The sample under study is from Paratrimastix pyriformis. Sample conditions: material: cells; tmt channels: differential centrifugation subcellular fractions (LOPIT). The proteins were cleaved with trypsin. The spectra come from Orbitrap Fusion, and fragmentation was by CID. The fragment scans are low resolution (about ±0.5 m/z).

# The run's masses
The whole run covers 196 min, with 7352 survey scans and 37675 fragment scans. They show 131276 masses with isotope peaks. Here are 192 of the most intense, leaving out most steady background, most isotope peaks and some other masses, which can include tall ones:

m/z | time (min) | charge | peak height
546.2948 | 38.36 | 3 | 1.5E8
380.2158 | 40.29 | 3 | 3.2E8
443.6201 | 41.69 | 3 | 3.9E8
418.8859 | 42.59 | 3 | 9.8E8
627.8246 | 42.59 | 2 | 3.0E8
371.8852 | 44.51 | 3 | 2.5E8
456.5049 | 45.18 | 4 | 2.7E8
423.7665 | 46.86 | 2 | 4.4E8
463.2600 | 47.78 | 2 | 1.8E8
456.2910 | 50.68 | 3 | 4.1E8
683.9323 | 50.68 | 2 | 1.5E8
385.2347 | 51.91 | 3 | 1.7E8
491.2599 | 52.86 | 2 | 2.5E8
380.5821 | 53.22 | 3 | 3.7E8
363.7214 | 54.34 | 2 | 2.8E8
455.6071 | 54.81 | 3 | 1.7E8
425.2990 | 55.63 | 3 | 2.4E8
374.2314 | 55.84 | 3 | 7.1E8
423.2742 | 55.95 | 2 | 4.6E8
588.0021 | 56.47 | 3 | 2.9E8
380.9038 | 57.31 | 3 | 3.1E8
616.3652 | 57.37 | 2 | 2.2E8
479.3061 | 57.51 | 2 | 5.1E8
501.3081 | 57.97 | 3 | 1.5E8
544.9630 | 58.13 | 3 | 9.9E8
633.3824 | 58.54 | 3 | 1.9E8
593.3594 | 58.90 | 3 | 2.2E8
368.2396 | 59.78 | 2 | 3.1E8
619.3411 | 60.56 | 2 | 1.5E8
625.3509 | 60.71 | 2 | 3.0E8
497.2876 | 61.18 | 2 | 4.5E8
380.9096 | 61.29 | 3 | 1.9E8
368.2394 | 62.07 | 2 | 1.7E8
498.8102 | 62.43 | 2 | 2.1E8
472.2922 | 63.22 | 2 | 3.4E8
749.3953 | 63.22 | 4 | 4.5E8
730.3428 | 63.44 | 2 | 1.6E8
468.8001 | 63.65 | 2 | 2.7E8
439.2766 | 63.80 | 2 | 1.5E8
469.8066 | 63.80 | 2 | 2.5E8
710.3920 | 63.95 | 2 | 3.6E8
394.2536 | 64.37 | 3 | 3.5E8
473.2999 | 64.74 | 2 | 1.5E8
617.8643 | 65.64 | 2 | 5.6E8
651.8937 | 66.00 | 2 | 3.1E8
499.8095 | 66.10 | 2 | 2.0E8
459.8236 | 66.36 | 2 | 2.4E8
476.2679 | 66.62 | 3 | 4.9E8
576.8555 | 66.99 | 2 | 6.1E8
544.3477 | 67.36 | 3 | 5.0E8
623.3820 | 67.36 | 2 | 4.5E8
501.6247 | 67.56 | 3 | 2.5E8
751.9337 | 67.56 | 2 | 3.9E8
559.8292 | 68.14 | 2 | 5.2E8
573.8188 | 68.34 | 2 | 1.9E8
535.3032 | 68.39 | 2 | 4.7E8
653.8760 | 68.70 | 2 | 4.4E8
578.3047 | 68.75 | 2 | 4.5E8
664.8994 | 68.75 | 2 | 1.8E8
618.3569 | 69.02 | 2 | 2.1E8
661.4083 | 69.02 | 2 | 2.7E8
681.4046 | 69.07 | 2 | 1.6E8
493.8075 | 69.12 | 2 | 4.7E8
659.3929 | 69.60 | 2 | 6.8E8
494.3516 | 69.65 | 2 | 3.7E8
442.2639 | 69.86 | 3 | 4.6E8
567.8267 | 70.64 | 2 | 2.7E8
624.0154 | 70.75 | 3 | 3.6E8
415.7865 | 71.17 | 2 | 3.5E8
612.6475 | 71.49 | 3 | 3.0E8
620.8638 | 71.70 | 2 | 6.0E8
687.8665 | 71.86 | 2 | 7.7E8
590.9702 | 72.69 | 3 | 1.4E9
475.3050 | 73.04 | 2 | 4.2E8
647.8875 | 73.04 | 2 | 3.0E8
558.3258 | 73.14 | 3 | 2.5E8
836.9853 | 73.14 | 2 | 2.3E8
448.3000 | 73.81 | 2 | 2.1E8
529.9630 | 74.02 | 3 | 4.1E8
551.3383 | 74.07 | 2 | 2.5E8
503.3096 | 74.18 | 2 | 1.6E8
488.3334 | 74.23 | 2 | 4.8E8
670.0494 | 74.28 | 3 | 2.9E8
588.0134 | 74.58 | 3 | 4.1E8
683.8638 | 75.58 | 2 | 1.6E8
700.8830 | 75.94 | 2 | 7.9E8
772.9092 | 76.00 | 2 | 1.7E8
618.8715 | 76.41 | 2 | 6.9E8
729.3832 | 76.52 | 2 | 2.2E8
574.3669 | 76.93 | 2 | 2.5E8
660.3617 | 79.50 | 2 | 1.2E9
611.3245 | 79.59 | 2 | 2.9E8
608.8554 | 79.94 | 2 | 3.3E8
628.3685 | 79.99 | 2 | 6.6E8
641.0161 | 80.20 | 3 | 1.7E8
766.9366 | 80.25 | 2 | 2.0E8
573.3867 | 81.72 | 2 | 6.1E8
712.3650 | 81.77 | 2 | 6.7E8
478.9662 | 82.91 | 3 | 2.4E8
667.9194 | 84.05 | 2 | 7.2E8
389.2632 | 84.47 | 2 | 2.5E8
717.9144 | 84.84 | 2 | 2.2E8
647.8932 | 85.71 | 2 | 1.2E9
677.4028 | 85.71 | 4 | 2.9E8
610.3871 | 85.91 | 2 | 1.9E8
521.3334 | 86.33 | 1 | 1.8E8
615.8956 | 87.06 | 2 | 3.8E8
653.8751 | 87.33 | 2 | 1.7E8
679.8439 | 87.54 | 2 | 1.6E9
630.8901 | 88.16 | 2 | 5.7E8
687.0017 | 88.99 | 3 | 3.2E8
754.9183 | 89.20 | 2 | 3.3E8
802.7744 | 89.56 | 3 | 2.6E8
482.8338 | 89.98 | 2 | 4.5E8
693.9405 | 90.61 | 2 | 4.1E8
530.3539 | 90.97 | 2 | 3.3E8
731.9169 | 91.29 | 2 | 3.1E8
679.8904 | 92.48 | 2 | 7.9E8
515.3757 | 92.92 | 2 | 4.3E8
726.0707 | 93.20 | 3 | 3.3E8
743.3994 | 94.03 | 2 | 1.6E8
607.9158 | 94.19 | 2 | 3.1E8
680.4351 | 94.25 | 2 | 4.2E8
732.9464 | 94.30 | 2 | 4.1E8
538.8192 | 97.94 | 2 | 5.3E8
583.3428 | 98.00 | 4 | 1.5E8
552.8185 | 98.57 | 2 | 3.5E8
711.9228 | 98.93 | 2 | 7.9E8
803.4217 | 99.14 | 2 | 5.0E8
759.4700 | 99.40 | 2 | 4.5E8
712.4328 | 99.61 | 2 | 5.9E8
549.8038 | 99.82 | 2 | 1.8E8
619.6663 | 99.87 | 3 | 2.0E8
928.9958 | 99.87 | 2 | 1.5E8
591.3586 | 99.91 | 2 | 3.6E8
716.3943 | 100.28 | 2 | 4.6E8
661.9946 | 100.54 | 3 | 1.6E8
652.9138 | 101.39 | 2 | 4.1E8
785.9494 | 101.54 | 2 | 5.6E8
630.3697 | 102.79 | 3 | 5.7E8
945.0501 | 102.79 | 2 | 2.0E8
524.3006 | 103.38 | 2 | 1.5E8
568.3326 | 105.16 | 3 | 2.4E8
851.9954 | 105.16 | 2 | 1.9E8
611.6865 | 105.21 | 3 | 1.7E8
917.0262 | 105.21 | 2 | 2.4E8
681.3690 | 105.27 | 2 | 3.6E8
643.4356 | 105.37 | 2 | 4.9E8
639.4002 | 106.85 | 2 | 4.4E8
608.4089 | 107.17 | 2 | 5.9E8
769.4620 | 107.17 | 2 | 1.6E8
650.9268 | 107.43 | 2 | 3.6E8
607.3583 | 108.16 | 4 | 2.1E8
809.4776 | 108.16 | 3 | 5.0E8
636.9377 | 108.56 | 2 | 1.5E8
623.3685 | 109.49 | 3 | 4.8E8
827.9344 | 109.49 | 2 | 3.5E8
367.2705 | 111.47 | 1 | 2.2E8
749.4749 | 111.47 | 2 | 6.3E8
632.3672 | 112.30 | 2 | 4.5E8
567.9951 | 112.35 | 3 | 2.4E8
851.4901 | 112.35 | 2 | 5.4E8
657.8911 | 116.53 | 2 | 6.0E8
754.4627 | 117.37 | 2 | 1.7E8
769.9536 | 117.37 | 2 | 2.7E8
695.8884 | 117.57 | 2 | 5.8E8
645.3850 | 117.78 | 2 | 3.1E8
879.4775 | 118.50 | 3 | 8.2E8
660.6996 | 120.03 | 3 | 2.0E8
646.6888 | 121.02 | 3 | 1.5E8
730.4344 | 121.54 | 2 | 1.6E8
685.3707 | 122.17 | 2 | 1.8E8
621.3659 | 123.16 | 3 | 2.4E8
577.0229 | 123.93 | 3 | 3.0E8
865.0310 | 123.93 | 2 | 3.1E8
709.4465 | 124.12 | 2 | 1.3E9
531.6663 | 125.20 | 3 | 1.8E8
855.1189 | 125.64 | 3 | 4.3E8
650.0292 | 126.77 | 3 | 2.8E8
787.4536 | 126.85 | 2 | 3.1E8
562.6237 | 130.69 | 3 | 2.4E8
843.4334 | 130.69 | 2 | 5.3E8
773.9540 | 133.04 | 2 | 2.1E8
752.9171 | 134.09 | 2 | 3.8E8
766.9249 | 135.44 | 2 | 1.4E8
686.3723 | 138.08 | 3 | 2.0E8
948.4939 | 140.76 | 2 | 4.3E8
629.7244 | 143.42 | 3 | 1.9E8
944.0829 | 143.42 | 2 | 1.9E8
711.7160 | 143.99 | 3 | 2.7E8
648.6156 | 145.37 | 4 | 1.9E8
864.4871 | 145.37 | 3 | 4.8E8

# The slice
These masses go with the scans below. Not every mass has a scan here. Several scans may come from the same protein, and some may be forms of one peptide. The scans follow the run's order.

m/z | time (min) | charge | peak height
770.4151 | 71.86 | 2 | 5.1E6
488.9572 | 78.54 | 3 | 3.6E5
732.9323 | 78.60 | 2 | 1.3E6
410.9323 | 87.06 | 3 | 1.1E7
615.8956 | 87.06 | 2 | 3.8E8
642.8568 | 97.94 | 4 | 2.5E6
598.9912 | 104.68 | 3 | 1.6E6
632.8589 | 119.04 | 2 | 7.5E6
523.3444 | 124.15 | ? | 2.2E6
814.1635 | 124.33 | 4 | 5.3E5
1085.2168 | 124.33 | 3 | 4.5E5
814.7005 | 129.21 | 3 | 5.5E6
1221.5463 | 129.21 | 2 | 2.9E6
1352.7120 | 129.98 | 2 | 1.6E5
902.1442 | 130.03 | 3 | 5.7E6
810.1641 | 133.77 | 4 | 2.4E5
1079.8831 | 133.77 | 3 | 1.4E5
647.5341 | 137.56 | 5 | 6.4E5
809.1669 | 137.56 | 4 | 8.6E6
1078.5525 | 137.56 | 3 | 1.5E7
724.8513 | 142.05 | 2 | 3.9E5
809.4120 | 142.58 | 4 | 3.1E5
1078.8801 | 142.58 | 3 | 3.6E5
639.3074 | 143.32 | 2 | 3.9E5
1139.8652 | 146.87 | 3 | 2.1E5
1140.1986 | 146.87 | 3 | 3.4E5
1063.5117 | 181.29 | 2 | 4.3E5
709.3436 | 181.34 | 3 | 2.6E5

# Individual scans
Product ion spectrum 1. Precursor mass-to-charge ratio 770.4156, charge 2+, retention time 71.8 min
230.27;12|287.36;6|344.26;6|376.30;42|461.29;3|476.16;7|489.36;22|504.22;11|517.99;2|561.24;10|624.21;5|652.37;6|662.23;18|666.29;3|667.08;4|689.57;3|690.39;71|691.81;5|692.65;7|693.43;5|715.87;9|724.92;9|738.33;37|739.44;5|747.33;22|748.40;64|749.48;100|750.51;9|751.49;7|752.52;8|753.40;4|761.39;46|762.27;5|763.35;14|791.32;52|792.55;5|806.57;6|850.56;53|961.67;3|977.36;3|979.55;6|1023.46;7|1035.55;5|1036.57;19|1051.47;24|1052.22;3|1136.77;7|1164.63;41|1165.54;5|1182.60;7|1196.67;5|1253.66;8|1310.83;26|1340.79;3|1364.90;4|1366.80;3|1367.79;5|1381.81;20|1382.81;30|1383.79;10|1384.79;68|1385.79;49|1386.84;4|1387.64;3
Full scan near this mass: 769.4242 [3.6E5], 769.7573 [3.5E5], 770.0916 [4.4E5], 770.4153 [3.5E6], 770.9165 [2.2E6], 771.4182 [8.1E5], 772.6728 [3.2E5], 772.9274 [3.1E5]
Candidate: (+229.16)-GGC(+57.02)GETPYLK(+229.16)
Chance of being right: 99%
Assigned peaks:
y1+: 376.30
y2+: 489.36
y3+: 652.37
y4+: 749.48
y5+: 850.56
y6+: 979.55
y7+: 1036.57
y8+: 1196.67
y9+: 1253.66
b2+: 344.26
b3+: 504.22
b4+: 561.24
b5+: 690.39
b6+: 791.32
b8+: 1051.47
b9+: 1164.63
y6-H2O+: 961.67
a3+: 476.16
a5+: 662.23
a6+: 763.35
a8+: 1023.46
precursor-H2O++: 761.39
y4+ iso1: 750.51
b9+ iso1: 1165.54

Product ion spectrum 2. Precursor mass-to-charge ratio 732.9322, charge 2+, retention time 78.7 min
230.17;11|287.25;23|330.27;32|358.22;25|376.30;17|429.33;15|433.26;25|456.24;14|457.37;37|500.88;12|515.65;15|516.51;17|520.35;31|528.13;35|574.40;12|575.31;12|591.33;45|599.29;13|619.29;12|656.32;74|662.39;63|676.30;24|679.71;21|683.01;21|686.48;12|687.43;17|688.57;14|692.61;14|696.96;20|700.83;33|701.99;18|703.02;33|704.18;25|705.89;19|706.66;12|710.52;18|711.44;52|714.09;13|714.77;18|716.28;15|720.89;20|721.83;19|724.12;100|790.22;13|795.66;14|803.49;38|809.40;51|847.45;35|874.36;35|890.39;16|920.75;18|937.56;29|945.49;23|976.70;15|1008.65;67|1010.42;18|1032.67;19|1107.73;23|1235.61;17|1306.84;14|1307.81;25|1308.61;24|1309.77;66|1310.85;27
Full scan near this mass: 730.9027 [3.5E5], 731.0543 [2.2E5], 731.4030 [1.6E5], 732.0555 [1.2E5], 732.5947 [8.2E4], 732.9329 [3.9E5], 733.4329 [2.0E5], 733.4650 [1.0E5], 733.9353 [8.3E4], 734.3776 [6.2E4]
Candidate: (+229.16)-GAVAQFAASGK(+229.16)
Chance of being right: 99%
Assigned peaks:
y1+: 376.30
y2+: 433.26
y3+: 520.35
y4+: 591.33
y5+: 662.39
y6+: 809.40
y7+: 937.56
y8+: 1008.65
y9+: 1107.73
b1+: 287.25
b2+: 358.22
b3+: 457.37
b5+: 656.32
b6+: 803.49
b7+: 874.36
b8+: 945.49
b9+: 1032.67
y4-NH3+: 574.40
a2+: 330.27
a3+: 429.33
precursor-H2O++: 724.12

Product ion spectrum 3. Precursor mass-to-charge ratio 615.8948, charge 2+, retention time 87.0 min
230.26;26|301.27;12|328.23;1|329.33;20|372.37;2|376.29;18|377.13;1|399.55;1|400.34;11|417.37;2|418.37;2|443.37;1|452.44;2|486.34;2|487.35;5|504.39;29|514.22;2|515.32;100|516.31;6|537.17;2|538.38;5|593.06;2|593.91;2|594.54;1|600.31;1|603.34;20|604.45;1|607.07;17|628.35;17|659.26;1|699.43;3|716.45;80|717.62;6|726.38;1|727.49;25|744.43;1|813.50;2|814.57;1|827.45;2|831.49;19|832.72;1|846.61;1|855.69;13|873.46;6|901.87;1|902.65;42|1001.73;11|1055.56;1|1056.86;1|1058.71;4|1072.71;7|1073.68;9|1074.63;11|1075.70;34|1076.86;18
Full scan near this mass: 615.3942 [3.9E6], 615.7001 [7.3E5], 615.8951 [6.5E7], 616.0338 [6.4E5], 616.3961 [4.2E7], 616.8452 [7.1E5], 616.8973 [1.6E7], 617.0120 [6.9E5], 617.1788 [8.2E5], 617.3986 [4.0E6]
Candidate: (+229.16)-VADLVQK(+229.16)
Chance of being right: 99%
Assigned peaks:
y1+: 376.29
y2+: 504.39
y3+: 603.34
y4+: 716.45
y5+: 831.49
y6+: 902.65
b1+: 329.33
b2+: 400.34
b3+: 515.32
b4+: 628.35
b5+: 727.49
b6+: 855.69
y2-H2O+: 486.34
y5-H2O+: 813.50
a1+: 301.27
precursor-H2O++: 607.07
y1+ iso1: 377.13
b3+ iso1: 516.31
y3+ iso1: 604.45
y4+ iso1: 717.62

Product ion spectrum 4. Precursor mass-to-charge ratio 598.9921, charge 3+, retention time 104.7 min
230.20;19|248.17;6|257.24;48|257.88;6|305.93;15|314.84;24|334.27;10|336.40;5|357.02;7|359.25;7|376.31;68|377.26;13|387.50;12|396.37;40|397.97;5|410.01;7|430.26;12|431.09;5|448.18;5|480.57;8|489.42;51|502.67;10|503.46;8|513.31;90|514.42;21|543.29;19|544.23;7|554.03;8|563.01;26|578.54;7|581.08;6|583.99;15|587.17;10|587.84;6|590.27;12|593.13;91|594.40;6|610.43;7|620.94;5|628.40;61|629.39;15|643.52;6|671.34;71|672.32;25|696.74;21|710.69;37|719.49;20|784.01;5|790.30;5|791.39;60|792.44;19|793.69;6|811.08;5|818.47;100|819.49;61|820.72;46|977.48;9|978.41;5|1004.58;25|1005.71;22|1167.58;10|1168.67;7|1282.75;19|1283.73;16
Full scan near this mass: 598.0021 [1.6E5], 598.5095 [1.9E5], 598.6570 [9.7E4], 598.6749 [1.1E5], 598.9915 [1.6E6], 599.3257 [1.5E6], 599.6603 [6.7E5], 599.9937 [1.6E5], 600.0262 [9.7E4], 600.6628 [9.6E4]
Candidate: (+229.16)-EALQFWYDHK(+229.16)
Chance of being right: 99%
Assigned peaks:
y1+: 376.31
y2+: 513.31
y2++: 257.24
y3+: 628.40
y3++: 314.84
y4+: 791.39
y4++: 396.37
y5+: 977.48
y5++: 489.42
y6++: 563.01
b1+: 359.25
b2+: 430.26
b3+: 543.29
b4+: 671.34
b5+: 818.47
b5++: 410.01
b6+: 1004.58
b6++: 502.67
b7+: 1167.58
b8+: 1282.75
b9++: 710.69
y3-H2O+: 610.43
precursor-H2O+++: 593.13
y1+ iso1: 377.26
y2+ iso1: 514.42
b3+ iso1: 544.23
y3+ iso1: 629.39
b4+ iso1: 672.32
y4+ iso1: 792.44
b5+ iso1: 819.49
y5+ iso1: 978.41
b7+ iso1: 1168.67
b8+ iso1: 1283.73

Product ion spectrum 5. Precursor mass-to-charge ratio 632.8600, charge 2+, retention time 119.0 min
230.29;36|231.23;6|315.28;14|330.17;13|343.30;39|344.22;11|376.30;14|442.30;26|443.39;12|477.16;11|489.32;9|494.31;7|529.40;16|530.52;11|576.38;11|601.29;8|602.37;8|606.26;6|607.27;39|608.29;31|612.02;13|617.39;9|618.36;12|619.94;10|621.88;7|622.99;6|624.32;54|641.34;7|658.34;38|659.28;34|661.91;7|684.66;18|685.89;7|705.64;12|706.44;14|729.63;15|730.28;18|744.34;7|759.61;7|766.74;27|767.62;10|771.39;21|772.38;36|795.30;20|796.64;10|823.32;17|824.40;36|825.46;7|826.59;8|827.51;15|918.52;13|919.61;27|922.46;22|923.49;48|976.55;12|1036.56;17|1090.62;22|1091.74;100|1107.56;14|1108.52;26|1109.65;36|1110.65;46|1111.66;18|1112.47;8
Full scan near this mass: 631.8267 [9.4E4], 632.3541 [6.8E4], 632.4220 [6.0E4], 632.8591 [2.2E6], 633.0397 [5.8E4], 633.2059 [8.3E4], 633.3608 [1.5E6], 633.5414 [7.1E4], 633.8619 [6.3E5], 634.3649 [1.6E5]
Candidate: (+229.16)-LVSQ(+0.98)LFGDR
Chance of being right: 99%
Assigned peaks:
y4+: 494.31
y5+: 607.27
y7+: 823.32
y8+: 922.46
b1+: 343.30
b2+: 442.30
b3+: 529.40
b4+: 658.34
b5+: 771.39
b6+: 918.52
b8+: 1090.62
y4-NH3+: 477.16
b4-NH3+: 641.34
a1+: 315.28

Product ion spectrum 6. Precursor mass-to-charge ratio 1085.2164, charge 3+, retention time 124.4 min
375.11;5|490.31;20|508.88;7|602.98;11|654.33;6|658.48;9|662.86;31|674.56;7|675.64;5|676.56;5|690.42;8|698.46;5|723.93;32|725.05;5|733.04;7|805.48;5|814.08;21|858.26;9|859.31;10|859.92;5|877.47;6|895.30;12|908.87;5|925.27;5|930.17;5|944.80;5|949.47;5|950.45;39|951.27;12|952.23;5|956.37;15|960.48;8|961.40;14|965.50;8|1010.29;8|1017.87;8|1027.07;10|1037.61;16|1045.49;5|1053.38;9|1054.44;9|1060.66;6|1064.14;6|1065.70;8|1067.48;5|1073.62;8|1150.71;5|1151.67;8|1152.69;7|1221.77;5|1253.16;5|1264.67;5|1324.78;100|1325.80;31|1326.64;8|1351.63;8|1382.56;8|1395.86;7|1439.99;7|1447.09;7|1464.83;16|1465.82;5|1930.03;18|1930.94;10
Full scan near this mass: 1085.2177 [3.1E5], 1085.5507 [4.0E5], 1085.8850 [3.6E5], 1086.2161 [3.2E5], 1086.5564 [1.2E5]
Candidate: (+229.16)-M(+15.99)IIANATGC(+57.02)SSIYSGSAPW(+3.99)SPYTVNK(+229.16)
Chance of being right: 90%
Assigned peaks:
y4+: 690.42
y6+: 950.45
y7+: 1037.61
y9+: 1324.78
y9++: 662.86
y10+: 1395.86
y10++: 698.46
y13++: 814.08
y14++: 895.30
b4+: 674.56
b6+: 859.31
b7+: 960.48
b10+: 1264.67
b11+: 1351.63
b12+: 1464.83
b14++: 858.26
b16++: 930.17
b17+: 1930.03
b17++: 965.50
b15-H2O++: 877.47
b17-H2O++: 956.37
y2+ or b2+: 490.31
y24++ or b24++: 1382.56
y6+ iso1: 951.27
y9+ iso1: 1325.80
b17+ iso1: 1930.94

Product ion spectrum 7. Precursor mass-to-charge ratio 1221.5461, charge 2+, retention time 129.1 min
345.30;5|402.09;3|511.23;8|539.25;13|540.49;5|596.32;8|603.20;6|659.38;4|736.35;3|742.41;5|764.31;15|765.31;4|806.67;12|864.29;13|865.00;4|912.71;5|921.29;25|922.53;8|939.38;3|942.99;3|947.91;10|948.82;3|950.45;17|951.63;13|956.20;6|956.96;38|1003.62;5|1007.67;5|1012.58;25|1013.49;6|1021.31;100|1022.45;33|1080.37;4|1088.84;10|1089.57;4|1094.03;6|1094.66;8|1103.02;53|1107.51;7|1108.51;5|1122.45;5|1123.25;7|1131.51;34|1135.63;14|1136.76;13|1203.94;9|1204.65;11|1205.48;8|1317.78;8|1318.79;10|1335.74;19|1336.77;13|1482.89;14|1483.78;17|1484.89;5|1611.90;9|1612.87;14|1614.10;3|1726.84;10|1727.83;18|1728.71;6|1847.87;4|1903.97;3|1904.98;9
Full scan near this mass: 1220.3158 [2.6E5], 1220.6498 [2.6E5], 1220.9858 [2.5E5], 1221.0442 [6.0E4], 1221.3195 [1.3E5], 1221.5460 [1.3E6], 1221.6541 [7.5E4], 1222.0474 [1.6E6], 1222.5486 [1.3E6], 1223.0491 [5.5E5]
Candidate: (+229.16)-DGHGPAWANSLFEDNAEYGY
Chance of being right: 99%
Assigned peaks:
y17+: 1903.97
b1+: 345.30
b3+: 539.25
b4+: 596.32
b6+: 764.31
b7+: 950.45
b9+: 1135.63
b11+: 1335.74
b12+: 1482.89
b13+: 1611.90
b13++: 806.67
b14+: 1726.84
b19++: 1131.51
y9-H2O+: 1089.57
b8-H2O+: 1003.62
b10-H2O+: 1204.65
b11-H2O+: 1317.78
b11-NH3+: 1318.79
a3+: 511.23
a6+: 736.35
b6+ iso1: 765.31
b7+ iso1: 951.63
b9+ iso1: 1136.76
b11+ iso1: 1336.77

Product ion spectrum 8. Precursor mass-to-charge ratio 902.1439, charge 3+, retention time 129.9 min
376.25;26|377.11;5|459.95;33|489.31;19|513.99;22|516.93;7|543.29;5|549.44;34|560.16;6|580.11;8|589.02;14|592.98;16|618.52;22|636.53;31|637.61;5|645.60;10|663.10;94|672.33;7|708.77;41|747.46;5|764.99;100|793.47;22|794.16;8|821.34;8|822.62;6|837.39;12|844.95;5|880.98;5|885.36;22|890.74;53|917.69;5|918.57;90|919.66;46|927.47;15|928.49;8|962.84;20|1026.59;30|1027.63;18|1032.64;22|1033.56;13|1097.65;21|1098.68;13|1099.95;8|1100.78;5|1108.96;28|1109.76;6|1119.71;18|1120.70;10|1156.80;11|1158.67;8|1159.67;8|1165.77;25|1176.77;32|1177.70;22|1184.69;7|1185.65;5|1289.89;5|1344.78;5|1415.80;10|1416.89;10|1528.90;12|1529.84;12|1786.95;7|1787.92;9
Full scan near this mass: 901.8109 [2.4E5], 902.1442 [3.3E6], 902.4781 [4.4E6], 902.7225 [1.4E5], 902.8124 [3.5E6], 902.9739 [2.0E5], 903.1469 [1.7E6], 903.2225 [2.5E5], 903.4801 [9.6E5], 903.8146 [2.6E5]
Candidate: (+229.16)-SYGNIYVASC(+57.02)AIGSNPGQFLK(+229.16)
Chance of being right: 99%
Assigned peaks:
y1+: 376.25
y2+: 489.31
y3+: 636.53
y6+: 918.57
y6++: 459.95
y7+: 1032.64
y7++: 516.93
y8+: 1119.71
y9+: 1176.77
y9++: 589.02
y10+: 1289.89
y10++: 645.60
b6+: 927.47
b7+: 1026.59
b7++: 513.99
b8+: 1097.65
b8++: 549.44
b9+: 1184.69
b9++: 592.98
b10+: 1344.78
b11+: 1415.80
b11++: 708.77
b12+: 1528.90
b12++: 764.99
b13++: 793.47
b14++: 837.39
b15+: 1786.95
b19++: 1108.96
y3-H2O+: 618.52
y9-H2O+: 1158.67
y9-NH3+: 1159.67
y1+ iso1: 377.11
y3+ iso1: 637.61
y6+ iso1: 919.66
b6+ iso1: 928.49
y7+ iso1: 1033.56
b8+ iso1: 1098.68
y8+ iso1: 1120.70
y9+ iso1: 1177.70
b11+ iso1: 1416.89
b12+ iso1: 1529.84
b15+ iso1: 1787.92

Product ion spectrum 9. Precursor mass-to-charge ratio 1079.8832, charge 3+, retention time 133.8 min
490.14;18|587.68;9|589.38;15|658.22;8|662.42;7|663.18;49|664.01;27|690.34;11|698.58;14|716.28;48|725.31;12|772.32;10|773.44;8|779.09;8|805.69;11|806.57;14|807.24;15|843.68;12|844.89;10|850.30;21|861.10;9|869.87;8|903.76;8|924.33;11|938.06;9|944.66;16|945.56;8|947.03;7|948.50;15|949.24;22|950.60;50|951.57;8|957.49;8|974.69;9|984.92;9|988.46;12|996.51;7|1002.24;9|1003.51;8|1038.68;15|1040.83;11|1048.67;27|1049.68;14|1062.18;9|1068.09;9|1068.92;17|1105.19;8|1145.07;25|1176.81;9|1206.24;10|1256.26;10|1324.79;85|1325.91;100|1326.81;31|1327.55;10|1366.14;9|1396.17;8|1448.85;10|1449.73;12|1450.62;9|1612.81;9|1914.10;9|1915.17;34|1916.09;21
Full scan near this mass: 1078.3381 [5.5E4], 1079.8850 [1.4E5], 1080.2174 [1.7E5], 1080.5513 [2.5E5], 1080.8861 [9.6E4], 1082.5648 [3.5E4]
Against scan 6, this peptide measures about 16.00 Da lighter. Recurring here: scan 6's y4+, y6+, y9+, y9++ and y10++. Moved by the same mass, divided by the ion's charge: that scan's b6+ to 843.68, b7+ to 944.66, b12+ to 1448.85, b14++ to 850.30, b17+ to 1914.10.
Candidate: (+229.16)-MIIANATGC(+57.02)SSIYSGSAPW(+3.99)SPYTVNK(+229.16)
Chance of being right: 85%
Assigned peaks:
y2+: 490.14
y3+: 589.38
y4+: 690.34
y6+: 950.60
y9+: 1324.79
y9++: 663.18
y10++: 698.58
b5+: 772.32
b6+: 843.68
b7+: 944.66
b12+: 1448.85
b13++: 806.57
b14++: 850.30
b17+: 1914.10
b17++: 957.49
b17-H2O++: 948.50
b7+ iso1: 945.56
y6+ iso1: 951.57

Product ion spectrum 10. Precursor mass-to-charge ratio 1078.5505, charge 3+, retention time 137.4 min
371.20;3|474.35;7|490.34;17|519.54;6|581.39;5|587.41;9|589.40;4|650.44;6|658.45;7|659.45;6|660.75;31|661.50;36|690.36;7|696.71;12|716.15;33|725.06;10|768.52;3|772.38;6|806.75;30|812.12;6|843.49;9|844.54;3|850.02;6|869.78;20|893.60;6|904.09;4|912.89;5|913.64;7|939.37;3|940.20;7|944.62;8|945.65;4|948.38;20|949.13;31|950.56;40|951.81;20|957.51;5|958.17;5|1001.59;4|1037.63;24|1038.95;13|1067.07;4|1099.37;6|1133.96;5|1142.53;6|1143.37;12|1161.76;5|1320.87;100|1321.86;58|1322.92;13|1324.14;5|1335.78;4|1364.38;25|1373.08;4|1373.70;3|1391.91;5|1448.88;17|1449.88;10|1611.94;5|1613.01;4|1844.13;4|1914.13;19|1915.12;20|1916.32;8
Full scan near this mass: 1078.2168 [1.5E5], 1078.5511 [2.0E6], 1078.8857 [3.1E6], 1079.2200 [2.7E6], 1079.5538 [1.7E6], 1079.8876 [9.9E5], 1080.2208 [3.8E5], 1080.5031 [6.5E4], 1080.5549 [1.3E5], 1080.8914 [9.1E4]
Against scan 9, this peptide measures about 4.00 Da lighter. The peaks in common include that scan's b13++, b14++, b17+, b17++, y2+, y3+, y4+ and y6+. Shifted by that mass, divided by the ion's charge: that scan's y9+ to 1320.87, y9++ to 660.75, y10++ to 696.71.
Candidate: (+229.16)-MIIANATGC(+57.02)SSIYSGSAPWSPYTVNK(+229.16)
Chance of being right: 99%
Assigned peaks:
y2+: 490.34
y3+: 589.40
y4+: 690.36
y6+: 950.56
y7+: 1037.63
y7++: 519.54
y9+: 1320.87
y9++: 660.75
y10+: 1391.91
y10++: 696.71
y12++: 768.52
y13++: 812.12
y14++: 893.60
b2+: 474.35
b3+: 587.41
b4+: 658.45
b5+: 772.38
b6+: 843.49
b7+: 944.62
b8+: 1001.59
b9+: 1161.76
b11+: 1335.78
b12+: 1448.88
b12++: 725.06
b13+: 1611.94
b13++: 806.75
b14++: 850.02
b17+: 1914.13
b17++: 957.51
b20++: 1142.53
y10-H2O+: 1373.70
b15-H2O++: 869.78
b16-H2O++: 912.89
b17-H2O++: 948.38
b6+ iso1: 844.54
b7+ iso1: 945.65
y9+ iso1: 1321.86
b12+ iso1: 1449.88
b13+ iso1: 1613.01
b17+ iso1: 1915.12

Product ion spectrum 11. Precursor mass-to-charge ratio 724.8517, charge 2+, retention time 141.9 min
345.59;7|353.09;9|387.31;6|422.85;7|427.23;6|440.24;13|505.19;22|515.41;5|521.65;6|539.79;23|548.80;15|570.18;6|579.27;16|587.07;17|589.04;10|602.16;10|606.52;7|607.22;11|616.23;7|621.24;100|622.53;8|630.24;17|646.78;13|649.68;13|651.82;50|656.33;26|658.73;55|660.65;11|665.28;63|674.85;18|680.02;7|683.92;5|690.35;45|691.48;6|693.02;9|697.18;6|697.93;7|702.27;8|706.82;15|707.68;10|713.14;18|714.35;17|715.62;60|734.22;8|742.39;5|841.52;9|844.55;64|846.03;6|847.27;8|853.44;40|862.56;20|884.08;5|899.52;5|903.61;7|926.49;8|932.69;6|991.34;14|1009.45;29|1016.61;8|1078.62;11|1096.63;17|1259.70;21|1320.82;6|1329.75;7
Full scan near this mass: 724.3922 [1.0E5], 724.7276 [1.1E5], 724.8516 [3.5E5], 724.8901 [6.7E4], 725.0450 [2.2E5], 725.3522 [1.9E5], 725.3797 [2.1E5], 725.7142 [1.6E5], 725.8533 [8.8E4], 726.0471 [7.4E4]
Candidate: (+229.16)-DLGSIFM(+15.99)SYGN
Chance of being right: 99%
Assigned peaks:
y3+: 353.09
y4+: 440.24
y5+: 587.07
y6+: 734.22
y7+: 847.27
y9+: 991.34
b3+: 515.41
b4+: 602.16
b6+: 862.56
b7+: 1009.45
b8+: 1096.63
b9+: 1259.70
y5-NH3+: 570.18
b6-H2O+: 844.55
b8-H2O+: 1078.62

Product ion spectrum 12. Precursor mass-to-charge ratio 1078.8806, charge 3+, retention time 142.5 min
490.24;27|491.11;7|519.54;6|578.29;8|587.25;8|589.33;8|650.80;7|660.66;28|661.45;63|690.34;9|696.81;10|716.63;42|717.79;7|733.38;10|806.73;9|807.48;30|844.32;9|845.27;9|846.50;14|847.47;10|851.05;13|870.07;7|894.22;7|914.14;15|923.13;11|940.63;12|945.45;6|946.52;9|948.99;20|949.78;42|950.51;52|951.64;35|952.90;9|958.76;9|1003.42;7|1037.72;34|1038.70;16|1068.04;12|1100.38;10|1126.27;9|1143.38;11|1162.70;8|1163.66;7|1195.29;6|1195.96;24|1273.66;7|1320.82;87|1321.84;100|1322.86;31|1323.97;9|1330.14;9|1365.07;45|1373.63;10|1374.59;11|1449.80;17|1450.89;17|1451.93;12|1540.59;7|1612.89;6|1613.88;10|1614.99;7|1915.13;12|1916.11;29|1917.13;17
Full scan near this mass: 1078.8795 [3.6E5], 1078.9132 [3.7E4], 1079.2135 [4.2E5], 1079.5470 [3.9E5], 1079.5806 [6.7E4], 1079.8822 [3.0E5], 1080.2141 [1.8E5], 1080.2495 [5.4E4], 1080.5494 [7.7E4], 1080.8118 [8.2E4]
Compared with scan 10, the neutral mass is about 0.99 Da heavier. Recurring here: scan 10's b3+, y2+, y3+, y4+, y6+, y7+, y7++ and y9+.
Candidate: (+229.16)-MIIAN(+0.98)ATGC(+57.02)SSIYSGSAPWSPYTVNK(+229.16)
Chance of being right: 95%
Assigned peaks:
y2+: 490.24
y3+: 589.33
y4+: 690.34
y6+: 950.51
y7+: 1037.72
y7++: 519.54
y9+: 1320.82
y20++: 1195.96
b3+: 587.25
b6+: 844.32
b7+: 945.45
b9+: 1162.70
b12+: 1449.80
b13+: 1612.89
b17+: 1915.13
b20++: 1143.38
b15-H2O++: 870.07
b17-H2O++: 948.99
b24++ or y10-H2O+: 1373.63
y2+ iso1: 491.11
y6+ iso1: 951.64
y7+ iso1: 1038.70
b9+ iso1: 1163.66
b12+ iso1: 1450.89

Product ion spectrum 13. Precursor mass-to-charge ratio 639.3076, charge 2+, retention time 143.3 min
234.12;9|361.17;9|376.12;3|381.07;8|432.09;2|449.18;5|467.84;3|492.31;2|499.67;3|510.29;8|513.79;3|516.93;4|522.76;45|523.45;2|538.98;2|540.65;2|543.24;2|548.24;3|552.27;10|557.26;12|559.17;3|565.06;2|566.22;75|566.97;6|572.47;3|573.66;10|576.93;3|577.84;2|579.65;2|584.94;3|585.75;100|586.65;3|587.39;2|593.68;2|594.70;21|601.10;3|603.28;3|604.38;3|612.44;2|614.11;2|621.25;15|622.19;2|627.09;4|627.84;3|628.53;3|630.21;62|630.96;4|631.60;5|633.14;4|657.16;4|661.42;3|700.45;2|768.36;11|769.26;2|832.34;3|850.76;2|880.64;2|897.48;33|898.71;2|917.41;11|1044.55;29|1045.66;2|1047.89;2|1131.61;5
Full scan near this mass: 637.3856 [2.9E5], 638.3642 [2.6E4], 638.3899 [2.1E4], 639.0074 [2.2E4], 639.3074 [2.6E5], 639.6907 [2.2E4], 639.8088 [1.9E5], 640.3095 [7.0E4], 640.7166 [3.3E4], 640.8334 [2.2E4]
Candidate: (+229.16)-MPYFEFSGA
Chance of being right: 99%
Assigned peaks:
y3+: 234.12
y4+: 381.07
y5+: 510.29
y8+: 917.41
b1+: 361.17
b3+: 621.25
b4+: 768.36
b5+: 897.48
b6+: 1044.55
b7+: 1131.61
b3-H2O+: 603.28
precursor-H2O++: 630.21
b3+ iso1: 622.19
b4+ iso1: 769.26
b6+ iso1: 1045.66

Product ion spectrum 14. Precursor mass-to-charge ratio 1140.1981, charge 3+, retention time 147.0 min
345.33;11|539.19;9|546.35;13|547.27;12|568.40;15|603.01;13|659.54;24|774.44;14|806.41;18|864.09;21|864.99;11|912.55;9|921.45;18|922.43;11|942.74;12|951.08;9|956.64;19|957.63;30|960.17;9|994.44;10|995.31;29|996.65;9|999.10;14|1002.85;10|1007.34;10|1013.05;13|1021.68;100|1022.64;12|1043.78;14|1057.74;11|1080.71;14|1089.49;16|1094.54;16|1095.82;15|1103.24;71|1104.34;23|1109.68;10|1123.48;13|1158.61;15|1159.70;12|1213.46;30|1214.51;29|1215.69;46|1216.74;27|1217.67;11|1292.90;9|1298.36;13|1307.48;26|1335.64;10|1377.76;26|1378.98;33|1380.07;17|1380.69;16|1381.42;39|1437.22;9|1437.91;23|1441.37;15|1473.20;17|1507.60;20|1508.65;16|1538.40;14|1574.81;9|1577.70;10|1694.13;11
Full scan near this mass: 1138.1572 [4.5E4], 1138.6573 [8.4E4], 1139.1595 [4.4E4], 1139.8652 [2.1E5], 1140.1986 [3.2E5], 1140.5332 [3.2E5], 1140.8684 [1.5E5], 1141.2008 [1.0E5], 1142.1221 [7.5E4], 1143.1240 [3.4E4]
Relative to scan 7, this peptide measures about 976.49 Da heavier. Shared peaks include scan 7's b1+, b3+ and b11+.
Candidate: (+229.16)-DGHGPAWANSLFEDN(+0.98)AEYGYGMFLATAQR
Chance of being right: 65%
Alternatives: (+229.16)-DGHGPAWANSLFEDNAEYGYGMFLATAQR at M+1 - 10%; (+229.16)-DGHGPAWAN(+0.98)SLFEDNAEYGYGMFLATAQR - 5%
Assigned peaks (top candidate):
y5+: 546.35
y6+: 659.54
y9+: 994.44
y12+: 1377.76
y14+: 1577.70
b1+: 345.33
b3+: 539.19
b11+: 1335.64
b14++: 864.09
b15++: 921.45
b18++: 1103.24
b20++: 1213.46
b22++: 1307.48
b23++: 1380.69
b24++: 1437.22
y17-H2O++: 960.17
b15-H2O++: 912.55
b22-H2O++: 1298.36
b9++ or a4+: 568.40
y7+ or b13++: 806.41
b8+ or b17++: 1021.68

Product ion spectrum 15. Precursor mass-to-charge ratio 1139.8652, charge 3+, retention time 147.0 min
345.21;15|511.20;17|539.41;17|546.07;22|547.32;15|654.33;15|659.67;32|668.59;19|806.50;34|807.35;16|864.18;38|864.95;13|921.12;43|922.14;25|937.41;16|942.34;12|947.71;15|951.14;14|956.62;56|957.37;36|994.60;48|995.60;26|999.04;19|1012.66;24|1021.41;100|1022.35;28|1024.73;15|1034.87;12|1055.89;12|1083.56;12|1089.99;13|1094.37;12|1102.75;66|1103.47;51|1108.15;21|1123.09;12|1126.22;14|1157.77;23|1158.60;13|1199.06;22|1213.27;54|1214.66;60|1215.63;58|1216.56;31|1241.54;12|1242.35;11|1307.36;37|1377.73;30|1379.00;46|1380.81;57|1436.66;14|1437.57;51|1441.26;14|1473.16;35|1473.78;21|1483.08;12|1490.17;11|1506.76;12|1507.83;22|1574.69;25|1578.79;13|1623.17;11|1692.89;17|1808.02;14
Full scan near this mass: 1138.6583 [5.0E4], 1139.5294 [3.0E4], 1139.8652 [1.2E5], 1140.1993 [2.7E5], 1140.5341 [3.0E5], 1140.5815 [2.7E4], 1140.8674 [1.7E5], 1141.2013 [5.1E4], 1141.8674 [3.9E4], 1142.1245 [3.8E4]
Candidate: (+229.16)-DGHGPAWANSLFEDNAEYGYGMFLATAQR
Chance of being right: 99%
Assigned peaks:
y7+: 806.50
y8+: 937.41
y9+: 994.60
y10+: 1157.77
y11+: 1214.66
y12+: 1377.73
y13+: 1506.76
y21++: 1199.06
b1+: 345.21
b3+: 539.41
b11++: 668.59
b14++: 864.18
b15++: 921.12
b16++: 956.62
b18++: 1102.75
b21++: 1241.54
b24++: 1436.66
b16-H2O++: 947.71
b8++ or a3+: 511.20
b17++ or b8+: 1021.41
y7+ iso1: 807.35
y9+ iso1: 995.60
y10+ iso1: 1158.60

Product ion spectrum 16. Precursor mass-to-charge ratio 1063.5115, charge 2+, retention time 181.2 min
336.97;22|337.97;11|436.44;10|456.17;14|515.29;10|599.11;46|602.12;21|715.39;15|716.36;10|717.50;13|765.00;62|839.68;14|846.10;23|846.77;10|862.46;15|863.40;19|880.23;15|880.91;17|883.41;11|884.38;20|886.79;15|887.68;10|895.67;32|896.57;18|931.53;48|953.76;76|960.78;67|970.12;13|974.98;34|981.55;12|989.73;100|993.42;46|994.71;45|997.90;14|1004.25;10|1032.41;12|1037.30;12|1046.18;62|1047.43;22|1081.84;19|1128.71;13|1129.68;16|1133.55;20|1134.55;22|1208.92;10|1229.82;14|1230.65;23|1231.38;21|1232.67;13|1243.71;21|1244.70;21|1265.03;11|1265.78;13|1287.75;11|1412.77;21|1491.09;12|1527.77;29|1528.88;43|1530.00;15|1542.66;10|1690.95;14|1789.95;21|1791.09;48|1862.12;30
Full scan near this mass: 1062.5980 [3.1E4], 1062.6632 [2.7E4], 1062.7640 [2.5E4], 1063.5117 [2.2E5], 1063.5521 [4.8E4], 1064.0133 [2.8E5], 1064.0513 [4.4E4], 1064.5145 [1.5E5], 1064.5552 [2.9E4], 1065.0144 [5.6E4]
Compared with scan 11, this peptide measures about 677.32 Da heavier. The peaks in common include scan 11's b3+, b4+ and b6+.
Candidate: (+229.16)-DLGSIFMSYGNIYVASC(+57.02)
Chance of being right: 99%
Assigned peaks:
y3+: 336.97
y5+: 599.11
y8+: 883.41
y9+: 1046.18
y10+: 1133.55
b3+: 515.29
b4+: 602.12
b5+: 715.39
b6+: 862.46
b7+: 993.42
b9+: 1243.71
b12+: 1527.77
b13+: 1690.95
b14+: 1789.95
b9+ iso1: 1244.70

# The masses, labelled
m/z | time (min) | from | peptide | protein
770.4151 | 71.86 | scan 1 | (+229.16)-GGC(+57.02)GETPYLK(+229.16) | Pyruvate:ferredoxin oxidoreductase (A0ABQ8UHW7)
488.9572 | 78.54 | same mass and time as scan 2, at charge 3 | (+229.16)-GAVAQFAASGK(+229.16) | Pyruvate:ferredoxin oxidoreductase (A0ABQ8UHW7)
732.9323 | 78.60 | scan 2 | (+229.16)-GAVAQFAASGK(+229.16) | Pyruvate:ferredoxin oxidoreductase (A0ABQ8UHW7)
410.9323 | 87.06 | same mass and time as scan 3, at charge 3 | (+229.16)-VADLVQK(+229.16) | Pyruvate:ferredoxin oxidoreductase (A0ABQ8UHW7)
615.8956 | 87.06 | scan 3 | (+229.16)-VADLVQK(+229.16) | Pyruvate:ferredoxin oxidoreductase (A0ABQ8UHW7)
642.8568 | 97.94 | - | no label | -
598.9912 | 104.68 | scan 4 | (+229.16)-EALQFWYDHK(+229.16) | Pyruvate:ferredoxin oxidoreductase (A0ABQ8UHW7)
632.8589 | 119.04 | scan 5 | (+229.16)-LVSQ(+0.98)LFGDR | Pyruvate:ferredoxin oxidoreductase (A0ABQ8UHW7)
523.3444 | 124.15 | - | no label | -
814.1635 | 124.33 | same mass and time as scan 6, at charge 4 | (+229.16)-M(+15.99)IIANATGC(+57.02)SSIYSGSAPW(+3.99)SPYTVNK(+229.16) | Pyruvate:ferredoxin oxidoreductase (A0ABQ8UHW7)
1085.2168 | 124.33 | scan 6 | (+229.16)-M(+15.99)IIANATGC(+57.02)SSIYSGSAPW(+3.99)SPYTVNK(+229.16) | Pyruvate:ferredoxin oxidoreductase (A0ABQ8UHW7)
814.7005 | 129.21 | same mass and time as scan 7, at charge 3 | (+229.16)-DGHGPAWANSLFEDNAEYGY | Pyruvate:ferredoxin oxidoreductase (A0ABQ8UHW7)
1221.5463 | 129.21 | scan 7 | (+229.16)-DGHGPAWANSLFEDNAEYGY | Pyruvate:ferredoxin oxidoreductase (A0ABQ8UHW7)
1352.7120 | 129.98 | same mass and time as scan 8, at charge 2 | (+229.16)-SYGNIYVASC(+57.02)AIGSNPGQFLK(+229.16) | Pyruvate:ferredoxin oxidoreductase (A0ABQ8UHW7)
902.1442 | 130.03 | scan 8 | (+229.16)-SYGNIYVASC(+57.02)AIGSNPGQFLK(+229.16) | Pyruvate:ferredoxin oxidoreductase (A0ABQ8UHW7)
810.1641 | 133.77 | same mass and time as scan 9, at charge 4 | (+229.16)-MIIANATGC(+57.02)SSIYSGSAPW(+3.99)SPYTVNK(+229.16) | Pyruvate:ferredoxin oxidoreductase (A0ABQ8UHW7)
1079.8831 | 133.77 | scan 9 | (+229.16)-MIIANATGC(+57.02)SSIYSGSAPW(+3.99)SPYTVNK(+229.16) | Pyruvate:ferredoxin oxidoreductase (A0ABQ8UHW7)
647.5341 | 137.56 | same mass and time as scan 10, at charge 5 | (+229.16)-MIIANATGC(+57.02)SSIYSGSAPWSPYTVNK(+229.16) | Pyruvate:ferredoxin oxidoreductase (A0ABQ8UHW7)
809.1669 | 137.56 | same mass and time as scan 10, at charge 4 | (+229.16)-MIIANATGC(+57.02)SSIYSGSAPWSPYTVNK(+229.16) | Pyruvate:ferredoxin oxidoreductase (A0ABQ8UHW7)
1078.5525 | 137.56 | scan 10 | (+229.16)-MIIANATGC(+57.02)SSIYSGSAPWSPYTVNK(+229.16) | Pyruvate:ferredoxin oxidoreductase (A0ABQ8UHW7)
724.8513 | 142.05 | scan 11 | (+229.16)-DLGSIFM(+15.99)SYGN | Pyruvate:ferredoxin oxidoreductase (A0ABQ8UHW7)
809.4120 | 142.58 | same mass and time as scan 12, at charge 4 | (+229.16)-MIIAN(+0.98)ATGC(+57.02)SSIYSGSAPWSPYTVNK(+229.16) | Pyruvate:ferredoxin oxidoreductase (A0ABQ8UHW7)
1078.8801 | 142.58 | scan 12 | (+229.16)-MIIAN(+0.98)ATGC(+57.02)SSIYSGSAPWSPYTVNK(+229.16) | Pyruvate:ferredoxin oxidoreductase (A0ABQ8UHW7)
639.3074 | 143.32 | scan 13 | (+229.16)-MPYFEFSGA | Pyruvate:ferredoxin oxidoreductase (A0ABQ8UHW7)
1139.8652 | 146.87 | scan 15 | (+229.16)-DGHGPAWANSLFEDNAEYGYGMFLATAQR | Pyruvate:ferredoxin oxidoreductase (A0ABQ8UHW7)
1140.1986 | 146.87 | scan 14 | (+229.16)-DGHGPAWANSLFEDN(+0.98)AEYGYGMFLATAQR (uncertain) | Pyruvate:ferredoxin oxidoreductase (A0ABQ8UHW7), if the peptide is right
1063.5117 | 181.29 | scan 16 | (+229.16)-DLGSIFMSYGNIYVASC(+57.02) | Pyruvate:ferredoxin oxidoreductase (A0ABQ8UHW7)
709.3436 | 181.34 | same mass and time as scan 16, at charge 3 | (+229.16)-DLGSIFMSYGNIYVASC(+57.02) | Pyruvate:ferredoxin oxidoreductase (A0ABQ8UHW7)

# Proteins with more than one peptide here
- Scans 1, 2, 3, 4, 5, 6, 7, 8, 9, 10, 11, 12, 13, 15 and 16: 12 peptides of Pyruvate:ferredoxin oxidoreductase (PAPYR_5359, A0ABQ8UHW7). These scans cover residues 809-817, 819-892, 896-902, 915-924, 1016-1026 and 1032-1059 of its 1200 residues. Scan 14 may belong here too.